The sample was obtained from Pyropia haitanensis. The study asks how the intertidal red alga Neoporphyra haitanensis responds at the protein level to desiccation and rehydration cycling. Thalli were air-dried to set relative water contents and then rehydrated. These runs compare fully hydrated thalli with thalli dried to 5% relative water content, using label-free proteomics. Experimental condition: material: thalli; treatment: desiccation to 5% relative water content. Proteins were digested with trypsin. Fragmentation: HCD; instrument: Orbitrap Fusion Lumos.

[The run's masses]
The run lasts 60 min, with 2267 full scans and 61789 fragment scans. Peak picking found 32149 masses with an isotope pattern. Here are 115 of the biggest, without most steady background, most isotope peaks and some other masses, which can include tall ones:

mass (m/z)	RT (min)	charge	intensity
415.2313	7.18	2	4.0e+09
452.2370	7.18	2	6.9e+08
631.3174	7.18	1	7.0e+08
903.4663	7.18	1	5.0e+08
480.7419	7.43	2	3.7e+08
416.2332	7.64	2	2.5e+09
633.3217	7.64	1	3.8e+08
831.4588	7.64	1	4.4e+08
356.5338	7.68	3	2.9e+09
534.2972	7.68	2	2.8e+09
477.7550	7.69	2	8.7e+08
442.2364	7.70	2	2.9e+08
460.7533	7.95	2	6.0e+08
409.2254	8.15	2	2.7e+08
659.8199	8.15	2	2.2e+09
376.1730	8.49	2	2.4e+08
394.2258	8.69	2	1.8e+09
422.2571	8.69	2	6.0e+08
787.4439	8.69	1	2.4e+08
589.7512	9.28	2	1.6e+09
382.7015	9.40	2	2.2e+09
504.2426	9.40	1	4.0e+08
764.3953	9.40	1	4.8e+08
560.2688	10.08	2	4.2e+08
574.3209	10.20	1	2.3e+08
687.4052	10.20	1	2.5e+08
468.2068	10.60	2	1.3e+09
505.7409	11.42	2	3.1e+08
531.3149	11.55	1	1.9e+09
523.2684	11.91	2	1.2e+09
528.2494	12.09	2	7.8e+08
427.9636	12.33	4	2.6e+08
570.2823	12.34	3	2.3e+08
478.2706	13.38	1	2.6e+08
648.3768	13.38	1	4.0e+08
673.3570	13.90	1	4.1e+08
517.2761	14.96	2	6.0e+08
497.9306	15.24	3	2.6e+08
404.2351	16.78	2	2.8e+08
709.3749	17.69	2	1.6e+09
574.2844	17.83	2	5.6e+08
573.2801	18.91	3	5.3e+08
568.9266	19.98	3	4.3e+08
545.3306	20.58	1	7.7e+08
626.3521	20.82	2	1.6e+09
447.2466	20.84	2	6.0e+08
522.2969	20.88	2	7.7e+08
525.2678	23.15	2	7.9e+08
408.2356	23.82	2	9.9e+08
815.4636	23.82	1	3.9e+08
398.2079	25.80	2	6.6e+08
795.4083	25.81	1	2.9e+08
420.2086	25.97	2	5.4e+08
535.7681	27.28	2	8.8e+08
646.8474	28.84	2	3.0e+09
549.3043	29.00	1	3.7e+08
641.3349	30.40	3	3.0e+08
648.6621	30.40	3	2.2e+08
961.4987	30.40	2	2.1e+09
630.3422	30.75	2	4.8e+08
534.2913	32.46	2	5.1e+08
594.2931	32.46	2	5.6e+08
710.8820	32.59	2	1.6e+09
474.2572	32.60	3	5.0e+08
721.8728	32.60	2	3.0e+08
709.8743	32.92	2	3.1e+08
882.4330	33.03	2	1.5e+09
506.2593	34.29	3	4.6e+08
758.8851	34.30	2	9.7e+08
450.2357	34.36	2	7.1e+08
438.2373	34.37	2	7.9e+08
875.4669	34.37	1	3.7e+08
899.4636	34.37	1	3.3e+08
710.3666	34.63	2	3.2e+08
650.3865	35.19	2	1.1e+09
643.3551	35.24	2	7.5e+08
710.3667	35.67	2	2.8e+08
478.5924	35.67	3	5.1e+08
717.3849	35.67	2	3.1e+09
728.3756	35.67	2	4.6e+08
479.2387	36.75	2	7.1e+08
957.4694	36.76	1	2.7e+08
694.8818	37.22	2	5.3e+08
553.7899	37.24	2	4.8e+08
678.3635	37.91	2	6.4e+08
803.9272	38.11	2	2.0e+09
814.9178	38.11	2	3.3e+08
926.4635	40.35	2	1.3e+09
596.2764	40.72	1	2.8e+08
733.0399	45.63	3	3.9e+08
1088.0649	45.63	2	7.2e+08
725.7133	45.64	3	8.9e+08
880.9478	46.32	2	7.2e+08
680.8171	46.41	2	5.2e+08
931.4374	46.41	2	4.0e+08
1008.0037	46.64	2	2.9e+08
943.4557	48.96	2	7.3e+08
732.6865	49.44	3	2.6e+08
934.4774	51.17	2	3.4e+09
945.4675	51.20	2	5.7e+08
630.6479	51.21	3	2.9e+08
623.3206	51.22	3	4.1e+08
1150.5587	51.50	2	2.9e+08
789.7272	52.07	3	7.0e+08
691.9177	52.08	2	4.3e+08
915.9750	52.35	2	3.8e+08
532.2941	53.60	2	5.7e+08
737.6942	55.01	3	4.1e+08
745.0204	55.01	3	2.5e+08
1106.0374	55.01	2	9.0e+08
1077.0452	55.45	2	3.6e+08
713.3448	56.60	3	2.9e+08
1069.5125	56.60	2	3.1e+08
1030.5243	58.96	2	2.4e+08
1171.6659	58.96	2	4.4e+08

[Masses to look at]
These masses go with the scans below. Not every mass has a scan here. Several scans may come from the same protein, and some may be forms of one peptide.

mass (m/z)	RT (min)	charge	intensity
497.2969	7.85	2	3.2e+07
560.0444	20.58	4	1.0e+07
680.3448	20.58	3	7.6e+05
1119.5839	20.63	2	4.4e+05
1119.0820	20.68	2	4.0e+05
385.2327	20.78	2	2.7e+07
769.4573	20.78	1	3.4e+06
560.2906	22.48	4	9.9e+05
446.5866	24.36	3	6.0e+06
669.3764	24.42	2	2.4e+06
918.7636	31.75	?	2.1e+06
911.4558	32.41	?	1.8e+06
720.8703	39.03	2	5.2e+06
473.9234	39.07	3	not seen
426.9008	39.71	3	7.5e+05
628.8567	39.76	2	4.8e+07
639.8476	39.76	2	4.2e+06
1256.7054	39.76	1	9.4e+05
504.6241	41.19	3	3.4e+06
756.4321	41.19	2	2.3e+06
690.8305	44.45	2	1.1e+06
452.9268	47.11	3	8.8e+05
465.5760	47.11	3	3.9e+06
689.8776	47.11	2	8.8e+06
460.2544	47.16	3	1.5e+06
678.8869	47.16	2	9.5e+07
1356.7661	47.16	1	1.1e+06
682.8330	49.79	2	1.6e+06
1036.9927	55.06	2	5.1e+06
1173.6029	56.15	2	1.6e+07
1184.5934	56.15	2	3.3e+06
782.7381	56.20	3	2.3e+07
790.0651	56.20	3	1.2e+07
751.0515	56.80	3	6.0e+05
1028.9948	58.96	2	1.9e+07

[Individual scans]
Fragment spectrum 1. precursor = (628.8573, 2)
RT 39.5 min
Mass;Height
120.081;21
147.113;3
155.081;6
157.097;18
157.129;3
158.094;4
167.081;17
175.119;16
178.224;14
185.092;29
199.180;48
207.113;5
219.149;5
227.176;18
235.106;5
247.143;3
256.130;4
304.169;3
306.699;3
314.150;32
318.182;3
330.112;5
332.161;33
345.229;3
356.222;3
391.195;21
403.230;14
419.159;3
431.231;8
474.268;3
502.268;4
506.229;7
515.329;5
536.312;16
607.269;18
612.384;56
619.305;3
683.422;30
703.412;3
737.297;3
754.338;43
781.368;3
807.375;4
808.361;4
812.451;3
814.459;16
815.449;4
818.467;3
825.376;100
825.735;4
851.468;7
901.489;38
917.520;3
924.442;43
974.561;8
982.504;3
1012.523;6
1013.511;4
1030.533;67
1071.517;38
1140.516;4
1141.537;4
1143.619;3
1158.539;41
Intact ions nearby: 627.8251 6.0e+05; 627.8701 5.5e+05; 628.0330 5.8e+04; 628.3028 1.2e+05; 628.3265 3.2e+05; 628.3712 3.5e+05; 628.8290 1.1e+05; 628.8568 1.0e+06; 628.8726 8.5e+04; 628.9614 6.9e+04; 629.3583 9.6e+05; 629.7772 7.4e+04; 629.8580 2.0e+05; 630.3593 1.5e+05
Ranking: {"LIESMAPGIIGR": 0.99}
Identified fragments: y(10) (1030.533); y(6) (612.384); a(2) (199.180); y(9) (901.489); y(7) (683.422); b(2) (227.176); y(8) (814.459); y(1) (175.119); y(10)-18 (1012.523); y(5) (515.329); y(10)-17 (1013.511); y(1)-17 (158.094); internal ESMA (419.159); b(3) (356.222); y(3) (345.229); y(6)^2 (306.699); y(11) (1143.619)

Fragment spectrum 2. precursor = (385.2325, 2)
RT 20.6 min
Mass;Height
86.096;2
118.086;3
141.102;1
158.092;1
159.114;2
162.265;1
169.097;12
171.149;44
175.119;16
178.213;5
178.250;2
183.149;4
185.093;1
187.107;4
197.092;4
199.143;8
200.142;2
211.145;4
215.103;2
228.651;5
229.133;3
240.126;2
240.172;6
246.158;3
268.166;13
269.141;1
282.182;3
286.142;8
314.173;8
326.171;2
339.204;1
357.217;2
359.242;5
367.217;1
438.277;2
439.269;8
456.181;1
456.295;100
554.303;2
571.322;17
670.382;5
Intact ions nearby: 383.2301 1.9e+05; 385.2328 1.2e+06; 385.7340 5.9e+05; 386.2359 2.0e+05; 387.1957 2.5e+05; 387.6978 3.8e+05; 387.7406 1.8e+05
Ranking: {"VVDPLAR": 0.99}
Identified fragments: y(4) (456.295); a(2) (171.149); y(5) (571.322); y(1) (175.119); b(2) (199.143); b(3) (314.173); y(4)-17 (439.269); y(4)^2 (228.651); y(3) (359.242); y(6) (670.382); internal VD-28 (187.107); internal PL-28 (183.149); internal PL (211.145); y(2)-17 (229.133); y(2) (246.158); internal PLA (282.182); internal VD (215.103); y(5)-17 (554.303); internal DPL (326.171); imm(L/I) (86.096); y(1)-17 (158.092)

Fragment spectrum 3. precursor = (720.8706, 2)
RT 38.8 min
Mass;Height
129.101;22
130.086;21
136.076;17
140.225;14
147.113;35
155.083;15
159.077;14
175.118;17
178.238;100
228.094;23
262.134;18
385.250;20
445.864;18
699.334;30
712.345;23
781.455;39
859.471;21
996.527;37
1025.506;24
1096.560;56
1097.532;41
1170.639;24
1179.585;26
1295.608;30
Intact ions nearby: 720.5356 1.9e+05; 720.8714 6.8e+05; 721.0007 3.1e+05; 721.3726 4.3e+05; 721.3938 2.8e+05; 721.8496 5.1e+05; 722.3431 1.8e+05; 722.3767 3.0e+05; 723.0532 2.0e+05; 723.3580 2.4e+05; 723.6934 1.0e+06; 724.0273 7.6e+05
Ranking: {"ASSVAQVVSSLQDK + a sodium ion in place of a proton (+21.982 Da) (site open)": 0.40}
Identified fragments: y(10) (1096.560); y(1) (147.113); y(6) (699.334); y(9) (1025.506); b(3)-18 (228.094); precursor-17^2 (712.345); y(1)-18 (129.101); y(1)-17 (130.086); b(2) (159.077)

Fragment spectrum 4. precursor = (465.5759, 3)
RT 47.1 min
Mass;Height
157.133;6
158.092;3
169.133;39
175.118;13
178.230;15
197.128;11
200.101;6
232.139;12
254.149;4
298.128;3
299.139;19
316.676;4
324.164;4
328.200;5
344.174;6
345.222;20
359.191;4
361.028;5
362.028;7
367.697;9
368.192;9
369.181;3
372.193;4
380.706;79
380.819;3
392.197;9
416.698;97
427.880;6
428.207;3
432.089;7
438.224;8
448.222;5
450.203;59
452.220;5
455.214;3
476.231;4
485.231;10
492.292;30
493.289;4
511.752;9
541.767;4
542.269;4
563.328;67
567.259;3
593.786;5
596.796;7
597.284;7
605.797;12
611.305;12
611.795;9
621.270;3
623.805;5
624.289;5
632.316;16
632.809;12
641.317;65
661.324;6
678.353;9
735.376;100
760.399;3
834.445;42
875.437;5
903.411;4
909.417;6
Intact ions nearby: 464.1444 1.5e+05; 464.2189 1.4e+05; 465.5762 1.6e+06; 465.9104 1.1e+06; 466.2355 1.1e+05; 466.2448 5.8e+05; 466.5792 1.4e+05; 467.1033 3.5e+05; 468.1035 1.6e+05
Ranking: no peptide assigned

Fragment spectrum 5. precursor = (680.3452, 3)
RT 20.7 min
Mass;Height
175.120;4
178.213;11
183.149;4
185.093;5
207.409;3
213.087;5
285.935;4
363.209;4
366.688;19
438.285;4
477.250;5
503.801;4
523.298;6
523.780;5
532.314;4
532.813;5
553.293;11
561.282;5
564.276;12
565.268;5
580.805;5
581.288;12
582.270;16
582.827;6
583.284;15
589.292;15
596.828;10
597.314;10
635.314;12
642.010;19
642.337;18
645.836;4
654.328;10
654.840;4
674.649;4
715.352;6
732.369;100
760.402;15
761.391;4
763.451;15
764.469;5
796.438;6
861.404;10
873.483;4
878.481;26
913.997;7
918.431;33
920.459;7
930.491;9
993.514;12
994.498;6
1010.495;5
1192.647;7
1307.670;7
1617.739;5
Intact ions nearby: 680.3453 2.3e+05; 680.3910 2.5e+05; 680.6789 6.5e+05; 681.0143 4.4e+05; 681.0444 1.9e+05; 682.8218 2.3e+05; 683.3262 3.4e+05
Ranking: {"DPLARPIDDKGEPASNSTR": 0.99}
Identified fragments: y(7) (732.369); y(9) (918.431); b(8) (878.481); y(7)^2 (366.688); b(7) (763.451); y(5) (564.276); y(11)^2 (581.288); b(9) (993.514); y(6) (635.314); b(12)^2 (654.328); y(8) (861.404); b(12) (1307.670); y(7)-17 (715.352); b(11)-18^2 (580.805); a(2) (185.093); y(4) (477.250); b(2) (213.087); y(1) (175.120); internal PLAR (438.285)

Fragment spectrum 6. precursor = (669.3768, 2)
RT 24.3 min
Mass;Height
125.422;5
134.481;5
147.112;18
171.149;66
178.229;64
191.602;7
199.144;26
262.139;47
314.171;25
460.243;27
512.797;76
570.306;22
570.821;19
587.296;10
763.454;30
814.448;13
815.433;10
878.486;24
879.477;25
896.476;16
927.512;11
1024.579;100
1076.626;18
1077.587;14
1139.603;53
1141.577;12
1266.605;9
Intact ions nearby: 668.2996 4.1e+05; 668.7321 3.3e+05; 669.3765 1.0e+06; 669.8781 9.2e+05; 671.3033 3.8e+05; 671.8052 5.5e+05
Relative to scan 2, this peptide measures about 568.29 Da heavier. Shared peaks include scan 2's b(2) and b(3). Shifted by that mass, divided by the ion's charge: that scan's y(2) to 814.448 (y(7) here), y(3) to 927.512 (y(8) here), y(4) to 1024.579 (y(9) here), y(4)^2 to 512.797 (y(9)^2 here), y(5) to 1139.603 (y(10) here).
Ranking: {"VVDPLARPIDDK": 0.99}
Identified fragments: y(9) (1024.579); y(9)^2 (512.797); a(2) (171.149); y(10) (1139.603); y(2) (262.139); b(2) (199.144); b(3) (314.171); y(10)^2 (570.306); b(10) (1076.626); y(1) (147.112); y(7) (814.448); y(8) (927.512); y(5) (587.296)

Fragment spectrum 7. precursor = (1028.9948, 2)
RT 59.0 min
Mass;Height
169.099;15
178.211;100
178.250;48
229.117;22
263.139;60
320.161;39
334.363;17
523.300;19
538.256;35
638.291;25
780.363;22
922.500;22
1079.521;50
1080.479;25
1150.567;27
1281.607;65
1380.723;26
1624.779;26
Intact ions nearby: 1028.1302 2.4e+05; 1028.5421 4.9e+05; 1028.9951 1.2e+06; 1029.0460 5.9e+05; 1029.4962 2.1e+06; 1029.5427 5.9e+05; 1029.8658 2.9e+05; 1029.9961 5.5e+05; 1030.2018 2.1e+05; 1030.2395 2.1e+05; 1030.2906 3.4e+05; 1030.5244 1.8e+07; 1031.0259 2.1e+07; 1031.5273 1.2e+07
Ranking: {"VYGLDEVMAGELLEFEDK": 0.90}
Identified fragments: y(11) (1281.607); b(2) (263.139); y(9) (1079.521); b(3) (320.161); y(4) (538.256); y(10) (1150.567); internal LD (229.117)

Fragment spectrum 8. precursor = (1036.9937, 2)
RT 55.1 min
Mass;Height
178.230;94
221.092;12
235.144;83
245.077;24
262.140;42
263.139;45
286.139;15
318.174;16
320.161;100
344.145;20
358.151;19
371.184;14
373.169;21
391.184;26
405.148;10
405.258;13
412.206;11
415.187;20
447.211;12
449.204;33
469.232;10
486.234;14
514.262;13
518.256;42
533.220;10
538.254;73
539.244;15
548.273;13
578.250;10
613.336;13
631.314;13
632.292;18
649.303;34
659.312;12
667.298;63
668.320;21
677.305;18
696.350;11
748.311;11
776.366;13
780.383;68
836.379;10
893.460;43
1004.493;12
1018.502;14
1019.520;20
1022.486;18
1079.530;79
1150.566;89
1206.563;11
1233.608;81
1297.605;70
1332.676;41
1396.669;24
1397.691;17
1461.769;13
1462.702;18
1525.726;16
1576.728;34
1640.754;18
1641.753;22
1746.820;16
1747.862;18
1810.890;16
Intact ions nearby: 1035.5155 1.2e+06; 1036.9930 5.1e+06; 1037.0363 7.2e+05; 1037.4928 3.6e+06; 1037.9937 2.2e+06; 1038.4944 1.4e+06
Against scan 7, the neutral mass is about 16.00 Da heavier. Shared peaks include that scan's b(2), b(3), y(4), y(9) and y(10). Shifted by that mass: that scan's y(11) to 1297.605.
Ranking: {"VYGLDEVM(ox)AGELLEFEDK": 0.99}
Identified fragments: b(3) (320.161); y(10) (1150.566); a(2) (235.144); y(11)-64 (1233.608); y(9) (1079.530); y(4) (538.254); y(11) (1297.605); y(6) (780.383); y(5) (667.298); b(2) (263.139); y(7) (893.460); y(2) (262.140); y(12)-64 (1332.676); y(11)^2 (649.303); internal YGLD (449.204); y(3) (391.184); y(12) (1396.669); internal DE (245.077); y(14) isotope (1641.753); y(3)-18 (373.169); internal GLDE (415.187); internal DEV (344.145); y(14) (1640.754); b(6) (677.305); y(13) (1525.726); internal GLD (286.139); b(5) (548.273); internal YG (221.092); y(8)-18 (1004.493); b(6)-18 (659.312); internal M(ox)AGE (405.148)

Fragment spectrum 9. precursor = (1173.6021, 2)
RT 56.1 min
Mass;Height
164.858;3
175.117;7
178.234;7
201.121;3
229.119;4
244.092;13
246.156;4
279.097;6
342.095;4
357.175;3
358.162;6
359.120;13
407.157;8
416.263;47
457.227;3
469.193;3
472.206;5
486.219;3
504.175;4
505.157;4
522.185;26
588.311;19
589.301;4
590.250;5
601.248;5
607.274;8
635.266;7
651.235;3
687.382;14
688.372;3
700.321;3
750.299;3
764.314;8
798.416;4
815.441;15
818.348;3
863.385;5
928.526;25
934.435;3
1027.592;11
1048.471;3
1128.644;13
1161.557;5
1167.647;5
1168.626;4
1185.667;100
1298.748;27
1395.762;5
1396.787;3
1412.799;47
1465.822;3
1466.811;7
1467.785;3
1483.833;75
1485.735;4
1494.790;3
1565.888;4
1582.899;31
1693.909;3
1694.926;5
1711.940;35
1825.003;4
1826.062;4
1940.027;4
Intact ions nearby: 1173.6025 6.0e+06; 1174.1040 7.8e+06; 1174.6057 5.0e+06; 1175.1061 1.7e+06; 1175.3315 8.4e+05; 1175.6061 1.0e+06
Ranking: {"YDQDIEVANIGTVLQVGDGIAR": 0.99}
Identified fragments: y(12) (1185.667); y(15) (1483.833); y(4) (416.263); y(14) (1412.799); y(17) (1711.940); y(16) (1582.899); y(13) (1298.748); b(4) (522.185); y(9) (928.526); y(6) (588.311); y(8) (815.441); y(7) (687.382); internal DQ (244.092); internal DQD (359.120); y(11) (1128.644); y(10) (1027.592); b(6) (764.314); a(5) (607.274); b(3) (407.157); b(5) (635.266); y(1) (175.117); y(15)-17 (1466.811); internal DIE (358.162); b(2) (279.097); y(17)-17 (1694.926); b(10) (1161.557); internal DQDI (472.206); y(12)-18 (1167.647); y(14)-17 (1395.762); b(7) (863.385); y(18) (1825.003); internal DI (229.119); y(12)-17 (1168.626); y(8)-17 (798.416); b(4)-18 (504.175); y(19) (1940.027); y(2) (246.156); b(4)-17 (505.157); y(16)-17 (1565.888); internal QDIE (486.219); y(17)-18 (1693.909); y(15)-18 (1465.822); b(9) (1048.471)

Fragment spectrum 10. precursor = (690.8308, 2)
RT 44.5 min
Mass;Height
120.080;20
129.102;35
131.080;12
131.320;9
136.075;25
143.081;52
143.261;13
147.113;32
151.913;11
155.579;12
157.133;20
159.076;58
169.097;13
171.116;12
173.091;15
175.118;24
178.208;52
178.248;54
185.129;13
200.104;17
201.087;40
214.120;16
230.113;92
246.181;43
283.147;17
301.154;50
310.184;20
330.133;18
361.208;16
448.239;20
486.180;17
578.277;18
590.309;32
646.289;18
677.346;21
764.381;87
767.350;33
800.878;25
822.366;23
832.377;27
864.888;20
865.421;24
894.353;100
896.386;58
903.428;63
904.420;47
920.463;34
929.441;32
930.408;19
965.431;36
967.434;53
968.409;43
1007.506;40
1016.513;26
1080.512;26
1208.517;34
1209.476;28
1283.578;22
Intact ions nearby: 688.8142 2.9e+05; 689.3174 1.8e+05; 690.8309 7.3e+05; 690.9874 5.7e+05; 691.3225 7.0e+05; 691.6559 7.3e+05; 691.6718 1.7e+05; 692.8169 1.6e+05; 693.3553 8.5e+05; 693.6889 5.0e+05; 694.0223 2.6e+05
Ranking: {"TGAALAEYFM(ox)YK": 0.99}
Identified fragments: b(3) (230.113); y(7)-64 (903.428); b(2) (159.076); y(6) (896.386); y(7) (967.434); b(4) (301.154); y(1)-18 (129.102); y(5) (767.350); y(1) (147.113); y(8) (1080.512); y(8)-64 (1016.513); imm(Y) (136.075); imm(F) (120.080); internal GAA (200.104); a(2) (131.080)

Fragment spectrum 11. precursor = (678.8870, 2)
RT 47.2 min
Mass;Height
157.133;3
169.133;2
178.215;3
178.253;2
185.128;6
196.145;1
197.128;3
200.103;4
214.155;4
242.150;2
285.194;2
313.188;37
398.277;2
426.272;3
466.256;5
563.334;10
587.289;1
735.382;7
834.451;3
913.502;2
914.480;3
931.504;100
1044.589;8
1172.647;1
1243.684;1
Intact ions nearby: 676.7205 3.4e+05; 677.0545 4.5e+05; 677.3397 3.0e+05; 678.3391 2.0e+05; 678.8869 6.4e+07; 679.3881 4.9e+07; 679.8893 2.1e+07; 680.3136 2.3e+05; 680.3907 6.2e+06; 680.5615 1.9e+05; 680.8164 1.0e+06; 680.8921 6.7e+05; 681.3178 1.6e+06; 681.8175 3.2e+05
Ranking: {"IAQIPVGDAFLGR": 0.99}
Identified fragments: y(9) (931.504); b(3) (313.188); y(5) (563.334); y(10) (1044.589); y(7) (735.382); b(2) (185.128); y(9)^2 (466.256); internal QI-28 (214.155); internal AQ (200.103); y(8) (834.451); y(9)-17 (914.480); internal PV (197.128); a(2) (157.133); b(4) (426.272); internal PV-28 (169.133); a(3) (285.194); a(4) (398.277); internal QI (242.150); y(11) (1172.647); y(12) (1243.684); internal PVGDAF (587.289)

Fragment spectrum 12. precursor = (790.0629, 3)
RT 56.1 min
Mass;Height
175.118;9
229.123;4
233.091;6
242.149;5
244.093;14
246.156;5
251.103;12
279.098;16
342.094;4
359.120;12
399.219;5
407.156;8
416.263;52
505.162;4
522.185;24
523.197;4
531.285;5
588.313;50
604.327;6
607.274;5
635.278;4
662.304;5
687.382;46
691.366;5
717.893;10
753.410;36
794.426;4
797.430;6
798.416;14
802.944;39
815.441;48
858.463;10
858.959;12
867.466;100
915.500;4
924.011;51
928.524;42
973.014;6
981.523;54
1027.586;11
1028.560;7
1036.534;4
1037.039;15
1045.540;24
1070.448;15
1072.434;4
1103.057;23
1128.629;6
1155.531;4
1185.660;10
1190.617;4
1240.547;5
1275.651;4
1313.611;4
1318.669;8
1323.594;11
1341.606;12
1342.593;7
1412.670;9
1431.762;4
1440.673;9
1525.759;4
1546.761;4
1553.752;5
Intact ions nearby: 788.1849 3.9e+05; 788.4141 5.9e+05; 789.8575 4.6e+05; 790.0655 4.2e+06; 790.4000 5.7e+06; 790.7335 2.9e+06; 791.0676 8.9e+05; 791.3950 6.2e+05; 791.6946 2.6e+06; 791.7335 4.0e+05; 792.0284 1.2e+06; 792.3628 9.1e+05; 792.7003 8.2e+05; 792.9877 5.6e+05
Ranking: none found

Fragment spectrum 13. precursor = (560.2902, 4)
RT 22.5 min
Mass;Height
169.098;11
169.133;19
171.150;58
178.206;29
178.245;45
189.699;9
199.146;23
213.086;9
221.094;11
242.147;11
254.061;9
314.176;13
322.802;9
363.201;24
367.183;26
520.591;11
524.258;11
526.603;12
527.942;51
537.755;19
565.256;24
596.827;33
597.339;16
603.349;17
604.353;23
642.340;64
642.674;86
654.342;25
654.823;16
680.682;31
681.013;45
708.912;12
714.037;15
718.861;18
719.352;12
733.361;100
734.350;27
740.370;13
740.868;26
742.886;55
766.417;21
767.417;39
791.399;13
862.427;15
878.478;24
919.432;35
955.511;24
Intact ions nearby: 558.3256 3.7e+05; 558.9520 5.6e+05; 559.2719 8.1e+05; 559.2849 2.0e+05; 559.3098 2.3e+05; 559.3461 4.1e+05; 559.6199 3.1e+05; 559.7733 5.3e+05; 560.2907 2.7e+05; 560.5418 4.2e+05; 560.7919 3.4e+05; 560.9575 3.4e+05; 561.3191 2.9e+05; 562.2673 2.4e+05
Ranking: {"VVDPLARPIDDKGEPASN(deam)STR": 0.80}
Identified fragments: y(7) (733.361); y(18)^3 isotope (642.674); y(18)^3 (642.340); a(2) (171.150); y(19)^3 isotope (681.013); y(9) (919.432); y(19)^3 (680.682); y(7)^2 (367.183); y(5) (565.256); y(3) (363.201); b(2) (199.146); b(3) (314.176); y(10)^2 (524.258)

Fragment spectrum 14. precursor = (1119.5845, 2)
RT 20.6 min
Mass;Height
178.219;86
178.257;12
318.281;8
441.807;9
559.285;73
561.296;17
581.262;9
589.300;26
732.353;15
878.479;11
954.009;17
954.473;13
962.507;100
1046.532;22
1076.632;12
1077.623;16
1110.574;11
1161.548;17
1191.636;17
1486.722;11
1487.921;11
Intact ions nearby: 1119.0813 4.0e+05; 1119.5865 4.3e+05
Ranking: {"VVDPLARPIDDKGEPASNSTR picked at isotope +1": 0.90}
Identified fragments: y(18)^2 (962.507); y(10) (1046.532); b(11) (1191.636); y(11) (1161.548); y(7) (732.353); precursor-17^2 (1110.574); y(14) (1486.722)

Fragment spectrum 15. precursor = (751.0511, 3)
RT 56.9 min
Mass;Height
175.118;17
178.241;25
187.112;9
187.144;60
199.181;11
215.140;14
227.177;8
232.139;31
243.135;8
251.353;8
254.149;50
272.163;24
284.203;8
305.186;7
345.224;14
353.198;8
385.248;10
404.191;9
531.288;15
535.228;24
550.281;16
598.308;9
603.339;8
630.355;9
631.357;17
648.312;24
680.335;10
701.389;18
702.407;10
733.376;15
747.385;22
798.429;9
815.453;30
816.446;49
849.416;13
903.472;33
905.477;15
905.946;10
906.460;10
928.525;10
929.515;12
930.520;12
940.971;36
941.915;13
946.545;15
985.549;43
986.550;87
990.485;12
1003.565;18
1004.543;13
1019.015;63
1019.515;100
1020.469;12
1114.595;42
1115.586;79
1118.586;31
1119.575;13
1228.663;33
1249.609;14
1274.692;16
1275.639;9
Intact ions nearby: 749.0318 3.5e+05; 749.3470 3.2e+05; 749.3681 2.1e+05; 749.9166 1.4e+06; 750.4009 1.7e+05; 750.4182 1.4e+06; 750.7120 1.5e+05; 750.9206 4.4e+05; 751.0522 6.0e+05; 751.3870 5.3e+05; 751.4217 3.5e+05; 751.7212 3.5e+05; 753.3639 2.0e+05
Ranking: {"TIGVALNLESDNVGVVLMGDGR with a sodium ion in place of a proton (+21.982 Da) (unlocalised)": 0.90}
Identified fragments: y(20)^2 isotope (1019.515); y(20)^2 (1019.015); a(2) (187.144); b(3)-18 (254.149); y(18)^2 (940.971); y(9) (903.472); y(2) (232.139); y(6) (648.312); y(5) (535.228); b(3) (272.163); y(7) (747.385); y(1) (175.118); y(11)-17^2 (550.281); b(12) (1249.609); b(2) (215.140); y(19)^2 (990.485); y(4) (404.191)

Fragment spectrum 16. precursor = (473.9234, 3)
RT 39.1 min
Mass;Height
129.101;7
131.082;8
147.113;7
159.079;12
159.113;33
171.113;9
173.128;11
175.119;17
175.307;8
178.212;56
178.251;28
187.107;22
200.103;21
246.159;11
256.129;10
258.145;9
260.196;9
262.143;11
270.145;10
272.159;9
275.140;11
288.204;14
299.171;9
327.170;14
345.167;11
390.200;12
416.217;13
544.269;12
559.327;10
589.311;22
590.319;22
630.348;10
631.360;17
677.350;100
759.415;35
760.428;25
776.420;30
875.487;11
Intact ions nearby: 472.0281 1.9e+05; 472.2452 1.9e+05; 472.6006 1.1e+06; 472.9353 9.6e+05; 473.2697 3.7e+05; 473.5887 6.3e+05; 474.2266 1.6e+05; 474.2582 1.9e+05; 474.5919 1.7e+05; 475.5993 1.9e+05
Ranking: {"ASSVAQVVSSLQDK picked at isotope +1": 0.99}
Identified fragments: y(6) (677.350); y(7) (776.420); y(5) (590.319); b(4)-18 (327.170); b(5) (416.217); b(2) (159.079); b(6) (544.269); y(3) (390.200); y(2) (262.143); y(8) (875.487); internal VAQ (299.171); internal SVA (258.145); a(2) (131.082); y(1) (147.113)

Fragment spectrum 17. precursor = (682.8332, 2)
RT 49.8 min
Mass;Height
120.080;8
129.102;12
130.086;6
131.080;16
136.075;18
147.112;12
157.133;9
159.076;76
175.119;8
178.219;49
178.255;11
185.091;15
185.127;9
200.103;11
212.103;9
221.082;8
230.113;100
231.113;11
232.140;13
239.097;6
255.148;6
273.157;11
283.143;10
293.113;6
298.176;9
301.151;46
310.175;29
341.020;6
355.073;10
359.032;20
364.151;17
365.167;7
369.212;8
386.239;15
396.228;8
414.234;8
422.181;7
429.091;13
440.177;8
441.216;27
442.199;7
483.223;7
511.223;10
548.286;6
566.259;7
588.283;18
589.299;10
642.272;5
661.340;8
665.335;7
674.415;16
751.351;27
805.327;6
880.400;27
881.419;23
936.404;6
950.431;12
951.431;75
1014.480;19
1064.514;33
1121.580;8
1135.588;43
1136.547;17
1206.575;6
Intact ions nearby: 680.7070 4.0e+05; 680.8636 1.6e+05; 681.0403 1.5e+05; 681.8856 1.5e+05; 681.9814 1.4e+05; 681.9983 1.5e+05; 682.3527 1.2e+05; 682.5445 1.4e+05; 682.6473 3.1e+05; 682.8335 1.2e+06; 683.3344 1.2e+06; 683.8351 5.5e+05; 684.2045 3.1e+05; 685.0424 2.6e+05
Against scan 10, the neutral mass is about 16.00 Da lighter. The peaks in common include that scan's b(2), b(3), b(4) and y(1). Shifted by that mass: scan 10's y(5) to 751.351, y(6) to 880.400, y(7) to 951.431, y(8) to 1064.514.
Ranking: {"TGAALAEYFMYK": 0.99}
Identified fragments: b(3) (230.113); b(2) (159.076); y(7) (951.431); b(4) (301.151); y(8) (1064.514); y(2) (310.175); y(6) (880.400); y(3) (441.216); y(5) (751.351); y(4) (588.283); imm(Y) (136.075); internal AEY (364.151); a(2) (131.080); a(5) (386.239); y(1) (147.112); y(1)-18 (129.102); a(4) (273.157); internal GAA (200.103); b(4)-18 (283.143); internal AL (185.127); internal AL-28 (157.133); b(3)-18 (212.103); b(5) (414.234); imm(F) (120.080); b(5)-18 (396.228); y(1)-17 (130.086); internal EY (293.113); y(10) (1206.575)

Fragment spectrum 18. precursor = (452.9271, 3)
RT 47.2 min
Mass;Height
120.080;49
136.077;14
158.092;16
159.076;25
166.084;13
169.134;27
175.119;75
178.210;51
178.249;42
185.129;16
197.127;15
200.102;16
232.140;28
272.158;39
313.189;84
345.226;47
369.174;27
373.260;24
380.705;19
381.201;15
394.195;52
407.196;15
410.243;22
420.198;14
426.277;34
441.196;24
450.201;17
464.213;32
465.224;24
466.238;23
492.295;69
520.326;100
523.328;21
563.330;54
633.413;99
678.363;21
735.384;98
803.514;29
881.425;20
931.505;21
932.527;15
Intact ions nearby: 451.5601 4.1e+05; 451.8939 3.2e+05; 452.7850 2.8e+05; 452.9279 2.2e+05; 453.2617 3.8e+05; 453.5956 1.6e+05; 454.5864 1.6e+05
Same neutral mass as scan 11, at another charge and at about the same time. The peaks in common include scan 11's b(2), b(3), b(4), y(5), y(7) and y(9).
Ranking: {"IAQIPVGDAFLGR": 0.99}
Identified fragments: y(7) (735.384); b(3) (313.189); y(1) (175.119); y(4) (492.295); y(5) (563.330); imm(F) (120.080); y(3) (345.226); b(4) (426.277); y(2) (232.140); internal AQIP (410.243); b(5) (523.328); y(9) (931.505); y(6) (678.363); y(1)-17 (158.092); internal AQ (200.102); b(2) (185.129)

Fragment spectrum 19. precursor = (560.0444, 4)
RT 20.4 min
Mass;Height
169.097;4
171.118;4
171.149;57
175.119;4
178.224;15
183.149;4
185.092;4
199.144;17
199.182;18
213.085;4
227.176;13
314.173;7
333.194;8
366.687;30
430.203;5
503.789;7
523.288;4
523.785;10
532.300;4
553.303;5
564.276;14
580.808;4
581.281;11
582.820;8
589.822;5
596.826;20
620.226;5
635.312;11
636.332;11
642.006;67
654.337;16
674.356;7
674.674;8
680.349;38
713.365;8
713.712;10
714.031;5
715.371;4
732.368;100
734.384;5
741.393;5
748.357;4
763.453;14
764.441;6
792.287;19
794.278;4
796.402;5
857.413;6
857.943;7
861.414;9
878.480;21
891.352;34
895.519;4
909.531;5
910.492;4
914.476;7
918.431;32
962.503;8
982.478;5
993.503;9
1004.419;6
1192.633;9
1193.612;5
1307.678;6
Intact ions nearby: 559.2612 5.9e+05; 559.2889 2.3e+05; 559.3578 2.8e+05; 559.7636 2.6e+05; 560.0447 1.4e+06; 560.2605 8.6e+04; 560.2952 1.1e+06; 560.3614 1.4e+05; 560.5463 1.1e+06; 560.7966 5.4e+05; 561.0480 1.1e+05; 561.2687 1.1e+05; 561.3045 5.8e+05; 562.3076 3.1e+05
Relative to scan 5, the neutral mass is about 198.13 Da heavier. The two peak together, so the shorter may have broken off the longer in the ion source. Recurring here: that scan's y(1), y(5), y(6), y(7), y(7)^2, y(8), y(9) and y(11)^2.
Ranking: {"VVDPLARPIDDKGEPASNSTR": 0.99}
Identified fragments: y(7) (732.368); y(18)^3 (642.006); a(2) (171.149); y(19)^3 (680.349); y(9) (918.431); y(7)^2 (366.687); b(2) (199.144); y(5) (564.276); y(11)^2 (581.281); y(6) (635.312); y(8) (861.414); y(18)^2 (962.503); y(20)^3 (713.365); b(3) (314.173); internal PA (169.097); y(1) (175.119)

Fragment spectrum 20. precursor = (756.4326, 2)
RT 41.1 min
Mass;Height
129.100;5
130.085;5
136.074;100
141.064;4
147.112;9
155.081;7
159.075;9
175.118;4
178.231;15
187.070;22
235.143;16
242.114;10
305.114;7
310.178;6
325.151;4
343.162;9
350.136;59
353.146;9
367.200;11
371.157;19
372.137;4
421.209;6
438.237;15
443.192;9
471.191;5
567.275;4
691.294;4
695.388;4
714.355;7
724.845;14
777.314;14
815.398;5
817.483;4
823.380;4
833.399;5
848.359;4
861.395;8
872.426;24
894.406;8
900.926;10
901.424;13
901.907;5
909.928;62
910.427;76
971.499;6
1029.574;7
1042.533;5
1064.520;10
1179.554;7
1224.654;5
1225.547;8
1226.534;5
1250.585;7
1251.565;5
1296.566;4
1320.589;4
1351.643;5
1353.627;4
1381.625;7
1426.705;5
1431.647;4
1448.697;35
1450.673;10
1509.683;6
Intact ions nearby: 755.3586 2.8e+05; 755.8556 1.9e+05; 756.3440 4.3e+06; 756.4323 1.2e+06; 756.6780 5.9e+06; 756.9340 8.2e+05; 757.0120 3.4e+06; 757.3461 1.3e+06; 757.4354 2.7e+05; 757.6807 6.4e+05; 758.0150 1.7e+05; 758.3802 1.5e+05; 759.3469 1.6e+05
Ranking: {"VNIRPDEISSIIR": 0.90}
Identified fragments: y(9) (1029.574); b(3)-17 (310.178); b(11) (1224.654); y(7) (817.483); y(1) (175.118); b(6) (695.388)

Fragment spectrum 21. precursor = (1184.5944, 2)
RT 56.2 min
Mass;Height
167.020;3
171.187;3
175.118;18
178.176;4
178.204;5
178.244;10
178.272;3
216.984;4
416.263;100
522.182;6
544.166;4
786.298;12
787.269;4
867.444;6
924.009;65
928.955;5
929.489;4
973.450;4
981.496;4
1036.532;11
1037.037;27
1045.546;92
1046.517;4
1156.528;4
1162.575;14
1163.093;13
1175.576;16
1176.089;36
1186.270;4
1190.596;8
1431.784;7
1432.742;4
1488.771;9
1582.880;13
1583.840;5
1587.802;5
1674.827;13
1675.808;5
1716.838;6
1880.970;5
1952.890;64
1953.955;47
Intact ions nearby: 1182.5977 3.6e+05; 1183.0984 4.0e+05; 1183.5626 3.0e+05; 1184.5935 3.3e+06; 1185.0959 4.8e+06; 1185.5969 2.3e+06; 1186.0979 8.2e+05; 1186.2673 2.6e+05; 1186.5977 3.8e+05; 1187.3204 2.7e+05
Ranking: none found

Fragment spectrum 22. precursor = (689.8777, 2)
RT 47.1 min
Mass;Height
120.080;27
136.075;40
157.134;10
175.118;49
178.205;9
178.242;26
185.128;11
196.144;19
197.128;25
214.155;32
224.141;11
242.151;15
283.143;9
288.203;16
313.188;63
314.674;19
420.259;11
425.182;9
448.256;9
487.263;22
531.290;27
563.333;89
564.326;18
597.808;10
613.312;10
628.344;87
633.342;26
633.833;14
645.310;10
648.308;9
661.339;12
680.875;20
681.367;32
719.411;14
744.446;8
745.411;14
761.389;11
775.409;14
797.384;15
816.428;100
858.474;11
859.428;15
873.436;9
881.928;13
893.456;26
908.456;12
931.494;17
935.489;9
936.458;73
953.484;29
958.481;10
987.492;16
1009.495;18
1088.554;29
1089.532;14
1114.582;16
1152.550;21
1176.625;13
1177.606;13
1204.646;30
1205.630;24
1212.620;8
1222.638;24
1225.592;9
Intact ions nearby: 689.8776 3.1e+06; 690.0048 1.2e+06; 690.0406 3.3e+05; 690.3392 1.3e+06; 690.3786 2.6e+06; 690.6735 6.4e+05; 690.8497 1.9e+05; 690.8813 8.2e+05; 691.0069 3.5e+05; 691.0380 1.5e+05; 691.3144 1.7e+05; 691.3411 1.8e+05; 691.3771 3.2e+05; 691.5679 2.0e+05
Against scan 18, the neutral mass is about 21.98 Da heavier. Recurring here: that scan's b(2), b(3), y(1) and y(5). Shifted by that mass: that scan's y(9) to 953.484.
Ranking: {"IAQIPVGDAFLGR plus a sodium ion in place of a proton (+21.982 Da), site not determined": 0.90}
Identified fragments: b(8) (816.428); y(5) (563.333); y(9)-17 (936.458); b(3) (313.188); y(1) (175.118); internal QI-28 (214.155); precursor-17^2 (681.367); b(12) (1204.646); y(9) (953.484); imm(F) (120.080); y(12)^2 (633.342); internal PV (197.128); precursor-18^2 (680.875); internal QI (242.151); y(11)-18 (1176.625); y(11)-17 (1177.606); b(2) (185.128); a(2) (157.134); y(11)^2 (597.808); y(9)-18 (935.489)

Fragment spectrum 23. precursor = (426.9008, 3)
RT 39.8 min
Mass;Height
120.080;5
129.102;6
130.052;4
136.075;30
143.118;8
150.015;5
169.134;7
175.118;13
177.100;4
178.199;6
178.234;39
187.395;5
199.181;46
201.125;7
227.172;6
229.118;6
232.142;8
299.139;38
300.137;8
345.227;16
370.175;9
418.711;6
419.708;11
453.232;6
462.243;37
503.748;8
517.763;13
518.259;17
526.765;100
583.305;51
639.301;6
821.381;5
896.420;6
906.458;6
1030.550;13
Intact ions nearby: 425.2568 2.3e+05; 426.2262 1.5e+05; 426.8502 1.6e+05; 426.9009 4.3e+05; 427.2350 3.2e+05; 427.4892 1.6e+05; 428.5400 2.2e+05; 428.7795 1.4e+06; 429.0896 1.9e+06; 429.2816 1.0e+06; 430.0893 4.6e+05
Relative to scan 1, this peptide measures about 21.98 Da heavier. Shared peaks include scan 1's b(2), y(1) and y(3).
Ranking: {"LIESMAPGIIGR with a sodium ion in place of a proton (+21.982 Da) (unlocalised)": 0.90}
Identified fragments: y(10)^2 (526.765); y(11)^2 (583.305); a(2) (199.181); y(10)-17^2 (518.259); y(3) (345.227); y(10)-18^2 (517.763); y(1) (175.118); internal MAP (300.137); y(2) (232.142); b(2) (227.172); b(8) (821.381)

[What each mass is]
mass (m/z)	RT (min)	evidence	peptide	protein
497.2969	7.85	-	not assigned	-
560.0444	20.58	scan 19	VVDPLARPIDDKGEPASNSTR	atpA
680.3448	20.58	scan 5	DPLARPIDDKGEPASNSTR	atpA
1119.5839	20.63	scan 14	VVDPLARPIDDKGEPASNSTR picked at isotope +1	atpA
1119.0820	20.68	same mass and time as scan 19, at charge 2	VVDPLARPIDDKGEPASNSTR	atpA
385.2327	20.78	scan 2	VVDPLAR	atpA
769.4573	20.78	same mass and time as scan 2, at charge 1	VVDPLAR	atpA
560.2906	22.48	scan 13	VVDPLARPIDDKGEPASN(deam)STR (uncertain)	atpA, if the peptide is right
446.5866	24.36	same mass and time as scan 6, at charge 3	VVDPLARPIDDK	atpA
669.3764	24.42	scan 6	VVDPLARPIDDK	atpA
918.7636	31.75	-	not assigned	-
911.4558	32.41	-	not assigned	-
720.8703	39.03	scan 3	ASSVAQVVSSLQDK, carrying a sodium ion in place of a proton (+21.982 Da) at an undetermined site (only a guess)	atpA, if the peptide is right
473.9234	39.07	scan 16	ASSVAQVVSSLQDK picked at isotope +1	atpA
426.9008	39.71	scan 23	LIESMAPGIIGR with a sodium ion in place of a proton (+21.982 Da); the site is not settled	atpA
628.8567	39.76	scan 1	LIESMAPGIIGR	atpA
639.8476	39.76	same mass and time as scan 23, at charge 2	LIESMAPGIIGR, carrying a sodium ion in place of a proton (+21.982 Da) at an undetermined site	atpA
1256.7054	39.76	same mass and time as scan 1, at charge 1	LIESMAPGIIGR	atpA
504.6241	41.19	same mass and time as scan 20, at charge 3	VNIRPDEISSIIR	atpA
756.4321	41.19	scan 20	VNIRPDEISSIIR	atpA
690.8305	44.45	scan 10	TGAALAEYFM(ox)YK	atpA
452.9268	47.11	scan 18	IAQIPVGDAFLGR	atpA
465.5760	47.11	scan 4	not assigned	-
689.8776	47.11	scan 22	IAQIPVGDAFLGR and a sodium ion in place of a proton (+21.982 Da), position not fixed by the fragments	atpA
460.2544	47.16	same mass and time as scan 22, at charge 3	IAQIPVGDAFLGR, carrying a sodium ion in place of a proton (+21.982 Da) at an undetermined site	atpA
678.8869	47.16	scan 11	IAQIPVGDAFLGR	atpA
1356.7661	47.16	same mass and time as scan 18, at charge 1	IAQIPVGDAFLGR	atpA
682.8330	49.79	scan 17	TGAALAEYFMYK	atpA
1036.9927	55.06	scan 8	VYGLDEVM(ox)AGELLEFEDK	atpA
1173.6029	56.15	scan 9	YDQDIEVANIGTVLQVGDGIAR	atpA
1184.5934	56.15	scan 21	not assigned	-
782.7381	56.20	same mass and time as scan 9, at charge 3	YDQDIEVANIGTVLQVGDGIAR	atpA
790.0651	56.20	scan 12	not assigned	-
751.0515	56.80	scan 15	TIGVALNLESDNVGVVLMGDGR, carrying a sodium ion in place of a proton (+21.982 Da) at an undetermined site	atpA
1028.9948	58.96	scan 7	VYGLDEVMAGELLEFEDK	atpA

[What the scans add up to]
- Scans 1, 2, 5, 6, 7, 8, 9, 10, 11, 14, 15, 16, 17, 18, 19, 20, 22 and 23: 12 peptides of ATP synthase subunit alpha, chloroplastic (atpA, M9PQN6, Pyropia haitanensis). These scans cover residues 2-14, 20-81, 95-140, 203-216 and 242-253 of its 504 residues. Scans 3 and 13 may belong here too.